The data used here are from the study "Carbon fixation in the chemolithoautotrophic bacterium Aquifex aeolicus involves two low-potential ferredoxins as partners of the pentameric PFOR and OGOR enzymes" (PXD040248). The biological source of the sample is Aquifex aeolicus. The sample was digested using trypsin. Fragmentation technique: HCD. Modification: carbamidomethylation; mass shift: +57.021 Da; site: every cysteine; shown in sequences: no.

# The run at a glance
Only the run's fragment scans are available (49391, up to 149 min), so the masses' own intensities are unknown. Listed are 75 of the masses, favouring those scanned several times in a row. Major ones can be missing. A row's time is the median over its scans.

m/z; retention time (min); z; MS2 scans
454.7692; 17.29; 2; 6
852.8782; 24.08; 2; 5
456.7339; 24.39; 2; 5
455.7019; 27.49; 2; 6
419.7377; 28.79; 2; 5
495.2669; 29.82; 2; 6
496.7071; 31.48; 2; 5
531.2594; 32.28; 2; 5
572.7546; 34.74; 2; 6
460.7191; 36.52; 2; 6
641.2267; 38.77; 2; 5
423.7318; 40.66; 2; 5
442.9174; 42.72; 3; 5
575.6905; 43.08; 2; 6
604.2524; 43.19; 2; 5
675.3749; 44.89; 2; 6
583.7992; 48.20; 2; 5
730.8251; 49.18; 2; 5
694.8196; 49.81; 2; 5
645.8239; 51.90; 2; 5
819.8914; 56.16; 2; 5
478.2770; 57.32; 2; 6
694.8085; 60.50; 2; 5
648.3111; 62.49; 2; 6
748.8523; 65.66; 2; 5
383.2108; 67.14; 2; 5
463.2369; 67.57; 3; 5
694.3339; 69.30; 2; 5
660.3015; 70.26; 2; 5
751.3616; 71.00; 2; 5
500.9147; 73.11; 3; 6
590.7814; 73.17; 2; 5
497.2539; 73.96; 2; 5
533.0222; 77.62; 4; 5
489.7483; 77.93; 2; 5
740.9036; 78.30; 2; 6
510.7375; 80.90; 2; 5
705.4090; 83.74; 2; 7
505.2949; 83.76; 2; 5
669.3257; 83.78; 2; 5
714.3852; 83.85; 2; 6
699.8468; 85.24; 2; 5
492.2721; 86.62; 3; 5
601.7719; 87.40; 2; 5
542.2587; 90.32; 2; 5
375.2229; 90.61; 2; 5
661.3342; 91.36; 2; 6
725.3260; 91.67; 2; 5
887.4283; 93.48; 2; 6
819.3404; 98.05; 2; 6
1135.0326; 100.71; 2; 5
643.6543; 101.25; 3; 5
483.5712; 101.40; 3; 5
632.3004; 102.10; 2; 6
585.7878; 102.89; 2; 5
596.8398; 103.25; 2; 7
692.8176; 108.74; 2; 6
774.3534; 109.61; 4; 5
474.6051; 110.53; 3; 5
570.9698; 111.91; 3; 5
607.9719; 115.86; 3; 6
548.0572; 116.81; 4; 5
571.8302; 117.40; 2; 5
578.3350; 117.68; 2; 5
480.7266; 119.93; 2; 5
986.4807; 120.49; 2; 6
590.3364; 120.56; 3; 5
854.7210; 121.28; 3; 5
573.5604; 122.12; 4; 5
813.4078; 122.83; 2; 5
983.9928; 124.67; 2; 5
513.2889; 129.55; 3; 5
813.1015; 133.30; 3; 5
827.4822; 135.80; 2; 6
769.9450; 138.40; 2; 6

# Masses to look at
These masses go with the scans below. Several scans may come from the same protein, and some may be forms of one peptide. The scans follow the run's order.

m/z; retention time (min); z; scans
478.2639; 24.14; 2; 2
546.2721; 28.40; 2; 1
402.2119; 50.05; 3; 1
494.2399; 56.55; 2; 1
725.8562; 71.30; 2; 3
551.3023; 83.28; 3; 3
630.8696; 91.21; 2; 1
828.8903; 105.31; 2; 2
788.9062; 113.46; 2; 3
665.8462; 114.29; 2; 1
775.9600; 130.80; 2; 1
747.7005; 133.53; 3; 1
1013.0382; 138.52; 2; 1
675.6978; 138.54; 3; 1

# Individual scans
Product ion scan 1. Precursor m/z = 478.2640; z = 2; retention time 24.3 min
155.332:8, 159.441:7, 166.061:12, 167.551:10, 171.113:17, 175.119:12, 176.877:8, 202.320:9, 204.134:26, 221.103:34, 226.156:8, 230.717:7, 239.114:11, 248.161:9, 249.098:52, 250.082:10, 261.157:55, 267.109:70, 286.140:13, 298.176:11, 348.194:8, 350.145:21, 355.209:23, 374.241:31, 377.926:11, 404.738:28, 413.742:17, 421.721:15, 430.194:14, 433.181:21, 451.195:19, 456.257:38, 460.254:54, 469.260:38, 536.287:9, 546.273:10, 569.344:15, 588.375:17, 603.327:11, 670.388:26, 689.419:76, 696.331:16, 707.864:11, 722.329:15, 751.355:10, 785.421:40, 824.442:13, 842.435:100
Putative peptide: IGDTITHAK, 95%
Protein: Elongation factor 4 (lepA, O67618)
Matched peaks: y8 (842.435) | y7 (785.421) | precursor-H2O 2+ (469.260) | y4 (456.257) | y6 (670.388) | y3 (355.209) | b2 (171.113) | y8 2+ (421.721) | y5 (569.344) | b3 (286.140)
Likely co-fragmented peptide: EHTTIIGGK/2 at m/z 478.26, with y2 (204.134) | y3 (261.157) | b2 (267.109) | y4 (374.241) | y6 (588.375) | y7 (689.419)

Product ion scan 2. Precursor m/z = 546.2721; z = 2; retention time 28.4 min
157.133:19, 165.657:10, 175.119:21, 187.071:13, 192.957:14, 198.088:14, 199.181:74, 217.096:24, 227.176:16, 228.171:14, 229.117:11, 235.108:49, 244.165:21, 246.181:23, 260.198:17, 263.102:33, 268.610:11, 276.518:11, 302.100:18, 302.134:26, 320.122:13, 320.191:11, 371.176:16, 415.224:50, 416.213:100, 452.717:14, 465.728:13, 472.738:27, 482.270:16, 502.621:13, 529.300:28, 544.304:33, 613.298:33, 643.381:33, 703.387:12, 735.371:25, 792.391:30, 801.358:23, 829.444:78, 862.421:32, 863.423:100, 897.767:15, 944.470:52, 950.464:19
Putative peptide: FDGEVKPGDK, 99%
Protein: Elongation factor 4 (lepA, O67618)
Matched peaks: y4 (416.213) | y8 (829.444) | y9 (944.470) | y8 2+ (415.224) | a2 (235.108) | y6 (643.381) | b2 (263.102) | y5 (544.304) | y9 2+ (472.738) | y3-NH3 (302.134) | int. DGE (302.100) | int. VK (228.171) | b3 (320.122) | int. GE (187.071) | int. EV (229.117)

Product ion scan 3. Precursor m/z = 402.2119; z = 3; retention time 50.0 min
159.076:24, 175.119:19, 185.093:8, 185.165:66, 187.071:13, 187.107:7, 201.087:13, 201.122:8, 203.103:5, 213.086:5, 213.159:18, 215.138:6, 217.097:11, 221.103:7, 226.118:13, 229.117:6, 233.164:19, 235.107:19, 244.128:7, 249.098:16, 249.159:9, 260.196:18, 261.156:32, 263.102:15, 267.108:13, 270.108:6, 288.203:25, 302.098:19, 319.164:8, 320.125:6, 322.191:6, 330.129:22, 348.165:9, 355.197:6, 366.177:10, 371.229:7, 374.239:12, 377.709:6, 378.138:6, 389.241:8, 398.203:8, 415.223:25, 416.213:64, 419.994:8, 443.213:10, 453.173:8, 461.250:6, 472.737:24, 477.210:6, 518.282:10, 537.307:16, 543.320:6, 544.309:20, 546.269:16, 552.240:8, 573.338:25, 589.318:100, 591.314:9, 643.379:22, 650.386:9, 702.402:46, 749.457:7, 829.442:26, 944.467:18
Relative to scan 2, the neutral mass is about 113.08 Da heavier. The peaks in common include that scan's y4, y5, y6, y8, y8 2+, y9 and y9 2+.
Putative peptide: IFDGEVKPGDK, 99%
Protein: Elongation factor 4 (lepA, O67618)
Matched peaks: y4 (416.213) | b2 (261.156) | y8 (829.442) | y8 2+ (415.223) | y9 2+ (472.737) | y6 (643.379) | y5 (544.309) | a2 (233.164) | int. DGE (302.098) | y9 (944.467) | y10 2+ (546.269) | y3 (319.164) | y4-H2O (398.203) | y2-H2O (244.128) | int. FDG (320.125) | int. PGD (270.108) | y7-H2O 2+ (377.709) | y6 2+ (322.191)

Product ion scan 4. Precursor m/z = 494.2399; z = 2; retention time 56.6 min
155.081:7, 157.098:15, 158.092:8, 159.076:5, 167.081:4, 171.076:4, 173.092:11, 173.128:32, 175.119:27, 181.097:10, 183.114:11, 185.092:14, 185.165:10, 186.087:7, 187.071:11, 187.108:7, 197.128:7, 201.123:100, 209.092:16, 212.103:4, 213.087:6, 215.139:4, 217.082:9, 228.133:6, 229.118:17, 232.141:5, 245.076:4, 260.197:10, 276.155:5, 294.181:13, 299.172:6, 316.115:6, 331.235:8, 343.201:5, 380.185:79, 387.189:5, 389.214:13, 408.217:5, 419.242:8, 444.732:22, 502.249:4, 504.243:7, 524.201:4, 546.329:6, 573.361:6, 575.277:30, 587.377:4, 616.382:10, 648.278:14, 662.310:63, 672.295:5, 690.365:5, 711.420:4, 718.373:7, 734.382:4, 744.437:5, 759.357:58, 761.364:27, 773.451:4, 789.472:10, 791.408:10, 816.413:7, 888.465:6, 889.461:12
Putative peptide: DLPSADVDR, 99%
Protein: Elongation factor 4 (lepA, O67618)
Matched peaks: a2 (201.123) | y7 2+ (380.185) | y6 (662.310) | y7 (759.357) | y5 (575.277) | y1 (175.119) | b2 (229.118) | int. PS-CO (157.098) | int. PS (185.092) | y3 (389.214) | int. AD (187.071) | y1-NH3 (158.092) | y4 (504.243) | int. SA (159.076) | int. PS-H2O (167.081)

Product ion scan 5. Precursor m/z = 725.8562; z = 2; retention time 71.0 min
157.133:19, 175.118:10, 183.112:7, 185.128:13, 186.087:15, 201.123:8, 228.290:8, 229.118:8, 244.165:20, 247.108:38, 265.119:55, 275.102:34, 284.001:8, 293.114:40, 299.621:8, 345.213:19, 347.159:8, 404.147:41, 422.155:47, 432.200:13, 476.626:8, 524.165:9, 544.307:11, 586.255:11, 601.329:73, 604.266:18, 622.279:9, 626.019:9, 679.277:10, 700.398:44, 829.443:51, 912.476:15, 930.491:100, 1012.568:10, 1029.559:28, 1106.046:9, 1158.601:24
Putative peptide: EYEVTEVGAQTPK, 99%
Protein: Elongation factor 4 (lepA, O67618)
Matched peaks: y9 (930.491) | y6 (601.329) | a2 (265.119) | y8 (829.443) | b3 (422.155) | y7 (700.398) | b3-H2O (404.147) | b2 (293.114) | b2-H2O (275.102) | y10 (1029.559) | y11 (1158.601) | y2 (244.165) | y3 (345.213) | b5-H2O (604.266) | y9-H2O (912.476) | y5 (544.307) | b5 (622.279) | int. EV (229.118) | int. VT (201.123) | int. VT-H2O (183.112)

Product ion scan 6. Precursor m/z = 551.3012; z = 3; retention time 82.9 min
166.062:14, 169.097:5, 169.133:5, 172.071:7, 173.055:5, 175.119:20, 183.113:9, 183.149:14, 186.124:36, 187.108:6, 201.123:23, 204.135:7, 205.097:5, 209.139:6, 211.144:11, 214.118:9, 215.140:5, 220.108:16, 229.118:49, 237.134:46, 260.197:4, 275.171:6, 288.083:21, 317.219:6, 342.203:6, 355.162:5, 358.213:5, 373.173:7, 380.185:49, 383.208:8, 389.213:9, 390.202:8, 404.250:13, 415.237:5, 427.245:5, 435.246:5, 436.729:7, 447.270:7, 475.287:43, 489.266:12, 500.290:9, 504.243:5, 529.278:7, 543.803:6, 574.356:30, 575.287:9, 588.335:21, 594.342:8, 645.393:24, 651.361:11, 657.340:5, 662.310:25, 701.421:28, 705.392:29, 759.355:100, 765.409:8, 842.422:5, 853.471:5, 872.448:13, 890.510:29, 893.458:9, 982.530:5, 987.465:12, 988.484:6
Compared with scan 4, this peptide measures about 664.42 Da heavier. Shared peaks include scan 4's y1, y3, y4, y5, y6, y7 and y7 2+.
Putative peptide: PVINKIDLPSADVDR, 90%
Protein: Elongation factor 4 (lepA, O67618)
Matched peaks: y7 (759.355) | y7 2+ (380.185) | y6 (662.310) | y1 (175.119) | y8 (872.448) | y9 (987.465) | y3 (389.213) | y5 (575.287) | y8 2+ (436.729) | int. SADV (373.173) | b8 2+ (447.270) | int. IDL (342.203) | y4 (504.243) | a2 (169.133)

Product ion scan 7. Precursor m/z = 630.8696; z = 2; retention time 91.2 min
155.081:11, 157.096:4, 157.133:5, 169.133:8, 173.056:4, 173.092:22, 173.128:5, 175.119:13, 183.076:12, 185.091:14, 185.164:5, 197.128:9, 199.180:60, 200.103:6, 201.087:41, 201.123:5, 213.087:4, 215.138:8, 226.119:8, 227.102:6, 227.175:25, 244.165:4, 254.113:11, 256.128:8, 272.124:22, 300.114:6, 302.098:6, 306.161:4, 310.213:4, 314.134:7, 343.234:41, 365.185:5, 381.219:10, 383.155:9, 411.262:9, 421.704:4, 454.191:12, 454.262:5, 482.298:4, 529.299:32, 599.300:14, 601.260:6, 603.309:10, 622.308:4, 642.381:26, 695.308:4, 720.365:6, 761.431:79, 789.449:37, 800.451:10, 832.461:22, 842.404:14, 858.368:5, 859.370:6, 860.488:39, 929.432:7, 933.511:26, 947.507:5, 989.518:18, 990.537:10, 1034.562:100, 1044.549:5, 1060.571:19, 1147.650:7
Putative peptide: IITTAPNVIYR, 99%
Protein: Elongation factor 4 (lepA, O67618)
Matched peaks: y9 (1034.562) | y6 (761.431) | a2 (199.180) | y8 (933.511) | b2 (227.175) | y7 (832.461) | y1 (175.119) | y6 2+ (381.219) | b4-H2O (411.262) | y10 (1147.650) | b5-H2O (482.298) | b3-H2O (310.213)
Likely co-fragmented peptide: EAAEAFLGEPVK/2 at m/z 630.83, with b2 (201.087) | b3 (272.124) | y3 (343.234) | y5 (529.299) | y6 (642.381) | y7 (789.449) | y8 (860.488) | y10 (1060.571)

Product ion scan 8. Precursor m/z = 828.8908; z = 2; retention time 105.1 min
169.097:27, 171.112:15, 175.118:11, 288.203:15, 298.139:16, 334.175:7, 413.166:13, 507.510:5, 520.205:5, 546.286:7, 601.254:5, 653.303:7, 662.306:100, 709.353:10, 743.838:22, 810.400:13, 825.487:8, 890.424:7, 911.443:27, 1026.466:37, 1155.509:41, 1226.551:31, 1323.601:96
Putative peptide: GIYPAEDTTYEELR, 99%
Protein: Elongation factor 4 (lepA, O67618)
Matched peaks: y11 2+ (662.306) | y11 (1323.601) | y9 (1155.509) | y8 (1026.466) | y10 (1226.551) | int. PA (169.097) | y7 (911.443) | y12 2+ (743.838) | int. PAE (298.139) | b2 (171.112) | y2 (288.203) | y6 (810.400) | int. PAED (413.166) | y1 (175.118) | y5 (709.353) | y11-H2O 2+ (653.303) | b3 (334.175) | y4 (546.286)

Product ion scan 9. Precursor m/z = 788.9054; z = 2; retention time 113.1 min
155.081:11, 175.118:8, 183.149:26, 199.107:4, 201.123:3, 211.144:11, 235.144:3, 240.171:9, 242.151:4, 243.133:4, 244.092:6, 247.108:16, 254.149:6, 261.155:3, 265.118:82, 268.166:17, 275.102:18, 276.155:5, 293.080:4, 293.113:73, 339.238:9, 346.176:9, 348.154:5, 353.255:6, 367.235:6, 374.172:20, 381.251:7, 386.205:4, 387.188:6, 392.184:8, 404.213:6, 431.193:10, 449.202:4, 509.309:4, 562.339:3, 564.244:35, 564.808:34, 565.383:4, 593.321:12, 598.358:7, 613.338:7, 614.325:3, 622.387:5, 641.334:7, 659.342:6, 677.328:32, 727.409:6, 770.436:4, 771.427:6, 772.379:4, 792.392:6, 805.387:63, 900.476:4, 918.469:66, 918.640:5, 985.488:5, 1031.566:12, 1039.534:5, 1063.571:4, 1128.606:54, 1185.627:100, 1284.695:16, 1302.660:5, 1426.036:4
Putative peptide: EYVGPIIQLCQEK, 99%
Protein: Elongation factor 4 (lepA, O67618)
Matched peaks: y10 (1185.627) | a2 (265.118) | b2 (293.113) | y7 (918.469) | y6 (805.387) | y9 (1128.606) | y4 (564.244) | y9 2+ (564.808) | y5 (677.328) | int. PI-CO (183.149) | b3-H2O (374.172) | b2-H2O (275.102) | int. GPI (268.166) | y11 (1284.695) | y10 2+ (593.321) | int. PI (211.144) | int. GP (155.081) | b4-H2O (431.193) | b3 (392.184) | b6-H2O (641.334) | int. GPII (381.251) | int. VGP (254.149) | y3-NH3 (387.188) | int. VGPI (367.235) | b6 (659.342) | y3 (404.213) | y2 (276.155) | int. IQ (242.151) | b8 (900.476) | b4 (449.202) | y3-H2O (386.205)

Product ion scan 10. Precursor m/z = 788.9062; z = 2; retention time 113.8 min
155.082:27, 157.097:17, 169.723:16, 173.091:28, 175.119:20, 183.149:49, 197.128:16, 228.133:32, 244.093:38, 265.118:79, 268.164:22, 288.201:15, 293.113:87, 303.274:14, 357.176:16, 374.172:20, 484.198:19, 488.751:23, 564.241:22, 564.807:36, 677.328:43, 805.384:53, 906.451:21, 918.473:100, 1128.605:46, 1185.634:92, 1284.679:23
Same precursor as scan 9. Recurring here: that scan's y4, y5, y6, y7, y9, y9 2+, y10 and y11.
Putative peptide: EYVGPIIQLCQEK, 99%
Protein: Elongation factor 4 (lepA, O67618)
Matched peaks: y7 (918.473) | y10 (1185.634) | b2 (293.113) | a2 (265.118) | y6 (805.384) | y9 (1128.605) | y5 (677.328) | y9 2+ (564.807) | int. GP (155.082) | y11 (1284.679) | y4 (564.241) | int. GPI (268.164) | b3-H2O (374.172) | int. VG (157.097)

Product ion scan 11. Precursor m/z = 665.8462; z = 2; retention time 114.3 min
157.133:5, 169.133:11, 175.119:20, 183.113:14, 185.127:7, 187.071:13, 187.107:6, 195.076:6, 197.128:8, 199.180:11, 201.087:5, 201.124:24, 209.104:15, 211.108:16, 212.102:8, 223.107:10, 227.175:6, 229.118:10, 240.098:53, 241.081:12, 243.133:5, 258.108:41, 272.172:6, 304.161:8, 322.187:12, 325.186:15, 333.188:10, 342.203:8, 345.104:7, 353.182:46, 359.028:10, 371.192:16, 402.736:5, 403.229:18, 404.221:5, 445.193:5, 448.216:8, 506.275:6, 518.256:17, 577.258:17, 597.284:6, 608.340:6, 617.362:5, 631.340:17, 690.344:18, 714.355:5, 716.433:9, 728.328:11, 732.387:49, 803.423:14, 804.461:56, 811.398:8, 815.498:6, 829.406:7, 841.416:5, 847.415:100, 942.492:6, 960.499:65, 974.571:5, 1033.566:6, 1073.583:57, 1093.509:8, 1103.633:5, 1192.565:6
Putative peptide: EQLLDTLDVER, 99%
Protein: Elongation factor 4 (lepA, O67618)
Matched peaks: y7 (847.415) | y8 (960.499) | y9 (1073.583) | b2-H2O (240.098) | y6 (732.387) | b3-H2O (353.182) | b2 (258.108) | int. LD-CO (201.124) | y1 (175.119) | y3 (403.229) | y4 (518.256) | y5 (631.340) | b3 (371.192) | b2-NH3 (241.081) | int. LL-CO (199.180) | int. LD (229.118) | int. LLD (342.203) | y2 (304.161) | y7-H2O (829.406) | int. LL (227.175) | y8-H2O (942.492) | int. DTLD (445.193)

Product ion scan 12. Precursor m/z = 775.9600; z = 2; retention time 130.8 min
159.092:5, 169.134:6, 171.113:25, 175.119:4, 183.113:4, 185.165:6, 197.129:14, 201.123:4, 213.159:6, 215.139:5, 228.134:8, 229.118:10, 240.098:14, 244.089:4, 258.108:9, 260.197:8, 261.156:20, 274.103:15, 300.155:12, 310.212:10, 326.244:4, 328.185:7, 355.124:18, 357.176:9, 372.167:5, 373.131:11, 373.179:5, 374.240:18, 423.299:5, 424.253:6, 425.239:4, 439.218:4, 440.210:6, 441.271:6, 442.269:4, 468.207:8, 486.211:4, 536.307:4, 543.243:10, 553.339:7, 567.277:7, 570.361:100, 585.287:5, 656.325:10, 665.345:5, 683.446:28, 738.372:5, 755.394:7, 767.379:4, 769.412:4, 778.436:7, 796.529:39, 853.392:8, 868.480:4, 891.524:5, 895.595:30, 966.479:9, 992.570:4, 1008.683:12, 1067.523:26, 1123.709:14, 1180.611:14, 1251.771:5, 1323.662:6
Putative peptide: AVEQDLVIIPVINK, 99%
Protein: Elongation factor 4 (lepA, O67618)
Matched peaks: y5 (570.361) | y7 (796.529) | y8 (895.595) | y6 (683.446) | b2 (171.113) | y2 (261.156) | y3 (374.240) | int. PV (197.129) | int. EQ-H2O (240.098) | y10 (1123.709) | b3 (300.155) | y9 (1008.683) | b5 (543.243) | int. IPV (310.212) | int. VE (229.118) | b6 (656.325) | int. EQ (258.108) | int. VEQ (357.176) | int. DLV (328.185) | b7 (755.394) | y5-NH3 (553.339) | int. LV (213.159) | int. PVIN (424.253) | int. PV-CO (169.134) | int. LV-CO (185.165) | int. DLVI (441.271) | b7-NH3 (738.372) | int. VIIP (423.299) | y11 (1251.771) | int. VE-CO (201.123) | b8 (868.480) | int. LVI (326.244)
Likely co-fragmented peptide: INDDTTLIEFELK/2 at m/z 775.90, with b2 (228.134) | y2 (260.197) | y4 (536.307) | y6 (778.436) | y7 (891.524) | y8 (992.570) | y11 (1323.662)

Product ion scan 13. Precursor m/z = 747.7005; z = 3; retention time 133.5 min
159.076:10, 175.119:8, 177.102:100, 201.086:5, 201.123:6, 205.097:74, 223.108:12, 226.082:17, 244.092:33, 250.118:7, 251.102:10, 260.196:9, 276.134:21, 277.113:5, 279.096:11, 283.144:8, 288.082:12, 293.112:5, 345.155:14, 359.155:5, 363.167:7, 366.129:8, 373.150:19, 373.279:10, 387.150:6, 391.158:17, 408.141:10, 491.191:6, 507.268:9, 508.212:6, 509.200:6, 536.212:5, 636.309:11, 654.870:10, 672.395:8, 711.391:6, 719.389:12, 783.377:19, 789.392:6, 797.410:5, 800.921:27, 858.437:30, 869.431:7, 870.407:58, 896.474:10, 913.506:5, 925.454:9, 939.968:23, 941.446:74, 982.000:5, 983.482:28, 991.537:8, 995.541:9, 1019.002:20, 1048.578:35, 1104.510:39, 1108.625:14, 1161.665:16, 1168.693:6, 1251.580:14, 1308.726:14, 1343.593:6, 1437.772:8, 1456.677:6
Putative peptide: GFASYDYEFIGYRPSDLIK, 99%
Protein: Elongation factor 4 (lepA, O67618)
Matched peaks: a2 (177.102) | b2 (205.097) | y9 (1048.578) | y14 2+ (858.437) | y16 2+ (983.482) | y13 2+ (800.921) | y15 2+ (939.968) | b3 (276.134) | y17 2+ (1019.002) | y10 (1161.665) | b4-H2O (345.155) | y11 (1308.726) | int. SY-CO (223.108) | y12 2+ (719.389) | int. YD (279.096) | y3 (373.279) | int. SY (251.102) | int. AS (159.076) | int. DYE (408.141) | y11 2+ (654.870) | y2 (260.196) | int. SYD (366.129) | y12 (1437.772) | y6 (672.395) | b4 (363.167) | int. YE (293.112)

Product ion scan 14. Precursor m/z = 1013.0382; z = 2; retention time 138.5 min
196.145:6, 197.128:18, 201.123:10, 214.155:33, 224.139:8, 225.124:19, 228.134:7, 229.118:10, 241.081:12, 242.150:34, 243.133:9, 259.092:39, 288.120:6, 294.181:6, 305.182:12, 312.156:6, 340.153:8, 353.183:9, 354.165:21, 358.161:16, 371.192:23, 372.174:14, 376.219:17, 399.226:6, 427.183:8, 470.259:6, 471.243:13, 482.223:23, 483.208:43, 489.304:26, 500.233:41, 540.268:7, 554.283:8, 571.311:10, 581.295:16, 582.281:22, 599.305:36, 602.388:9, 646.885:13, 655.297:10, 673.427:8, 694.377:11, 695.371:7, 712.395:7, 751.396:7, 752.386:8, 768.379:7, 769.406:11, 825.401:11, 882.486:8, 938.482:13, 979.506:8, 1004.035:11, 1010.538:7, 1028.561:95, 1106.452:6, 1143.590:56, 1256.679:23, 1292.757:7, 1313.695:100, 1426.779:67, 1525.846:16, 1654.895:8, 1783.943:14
Putative peptide: QIEEVLGLDPEEAILASAK, 99%
Protein: Elongation factor 4 (lepA, O67618)
Matched peaks: y13 (1313.695) | y10 (1028.561) | y14 (1426.779) | y11 (1143.590) | b4-NH3 (483.208) | b4 (500.233) | int. EE (259.092) | b5 (599.305) | b2 (242.150) | a2 (214.155) | y5 (489.304) | b3 (371.192) | b4-H2O (482.223) | y12 (1256.679) | b5-NH3 (582.281) | b3-NH3 (354.165) | b2-NH3 (225.124) | y4 (376.219) | b5-H2O (581.295) | int. EEV (358.161) | y15 (1525.846) | int. IEE (372.174) | y17 (1783.943) | int. IEEV (471.243) | int. EE-H2O (241.081) | y3 (305.182) | b7 (769.406) | precursor-H2O 2+ (1004.035) | b6-H2O (694.377) | a5 (571.311) | int. EV (229.118) | y2-NH3 (201.123) | int. IE (243.133) | y6 (602.388) | b3-H2O (353.183) | int. EEV-H2O (340.153) | y7 (673.427) | b9-H2O (979.506) | b2-H2O (224.139) | y16 (1654.895) | int. PEEA (427.183) | b7-NH3 (752.386) | b8 (882.486) | int. PEEAI (540.268) | b6 (712.395) | b7-H2O (751.396) | int. EVLG (399.226)

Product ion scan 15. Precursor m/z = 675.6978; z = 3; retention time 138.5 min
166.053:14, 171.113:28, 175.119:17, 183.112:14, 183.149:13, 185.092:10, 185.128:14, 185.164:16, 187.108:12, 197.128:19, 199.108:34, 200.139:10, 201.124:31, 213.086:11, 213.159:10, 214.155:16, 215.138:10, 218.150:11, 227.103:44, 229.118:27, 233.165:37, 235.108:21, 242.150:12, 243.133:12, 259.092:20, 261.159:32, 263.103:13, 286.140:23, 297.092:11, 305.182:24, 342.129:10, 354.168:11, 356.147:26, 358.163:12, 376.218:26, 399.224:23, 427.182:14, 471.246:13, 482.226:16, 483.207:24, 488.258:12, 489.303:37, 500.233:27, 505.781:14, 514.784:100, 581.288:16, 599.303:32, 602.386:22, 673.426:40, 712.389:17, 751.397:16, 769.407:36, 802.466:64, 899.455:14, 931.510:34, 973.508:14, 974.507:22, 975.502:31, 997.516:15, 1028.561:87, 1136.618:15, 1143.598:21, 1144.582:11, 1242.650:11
The same neutral mass as scan 14, at another charge and at about the same time. The peaks in common include scan 14's b7, y3, y4, y5, y6, y7, y10 and y11.
Putative peptide: QIEEVLGLDPEEAILASAK, 99%
Protein: Elongation factor 4 (lepA, O67618)
Matched peaks: y10 2+ (514.784) | y10 (1028.561) | y8 (802.466) | int. PE (227.103) | y7 (673.426) | y5 (489.303) | b7 (769.407) | int. PE-CO (199.108) | y9 (931.510) | b5 (599.303) | y2-NH3 (201.124) | int. LG (171.113) | int. EV (229.118) | b4 (500.233) | int. PEE (356.147) | y4 (376.218) | y3 (305.182) | b4-NH3 (483.207) | int. EVLG (399.224) | int. GLD (286.140) | y6 (602.386) | y11 (1143.598) | int. EE (259.092) | b6 (712.389) | int. VL-CO (185.164) | b7-H2O (751.397) | b5-H2O (581.288) | b4-H2O (482.226) | a2 (214.155) | b9 (997.516) | int. PEEA (427.182) | y10-H2O 2+ (505.781) | int. AI (185.128) | int. IEEV (471.246) | b2 (242.150) | int. EEV (358.163) | int. IE (243.133) | b3-NH3 (354.168) | int. DP (213.086) | y2 (218.150) | int. VL (213.159) | int. DP-CO (185.092) | int. DPE (342.129) | int. IE-CO (215.138) | y2-H2O (200.139)

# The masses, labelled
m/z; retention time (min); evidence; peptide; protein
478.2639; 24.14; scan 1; IGDTITHAK; lepA
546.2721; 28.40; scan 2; FDGEVKPGDK; lepA
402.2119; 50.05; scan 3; IFDGEVKPGDK; lepA
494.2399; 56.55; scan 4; DLPSADVDR; lepA
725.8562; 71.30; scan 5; EYEVTEVGAQTPK; lepA
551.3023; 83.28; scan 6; PVINKIDLPSADVDR; lepA
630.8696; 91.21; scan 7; IITTAPNVIYR; lepA
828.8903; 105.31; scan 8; GIYPAEDTTYEELR; lepA
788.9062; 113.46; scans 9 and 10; EYVGPIIQLCQEK; lepA
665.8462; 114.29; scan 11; EQLLDTLDVER; lepA
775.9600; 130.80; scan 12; AVEQDLVIIPVINK; lepA
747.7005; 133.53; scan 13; GFASYDYEFIGYRPSDLIK; lepA
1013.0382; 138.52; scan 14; QIEEVLGLDPEEAILASAK; lepA
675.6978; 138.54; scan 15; QIEEVLGLDPEEAILASAK; lepA

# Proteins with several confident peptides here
- Scans 1, 2, 3, 4, 5, 6, 7, 8, 9, 10, 11, 12, 13, 14 and 15: 13 peptides of Elongation factor 4 (lepA, O67618). These scans cover residues 40-50, 121-144, 148-166, 214-224, 233-245, 272-280, 300-313, 365-375, 417-429 and 469-487 of its 600 residues.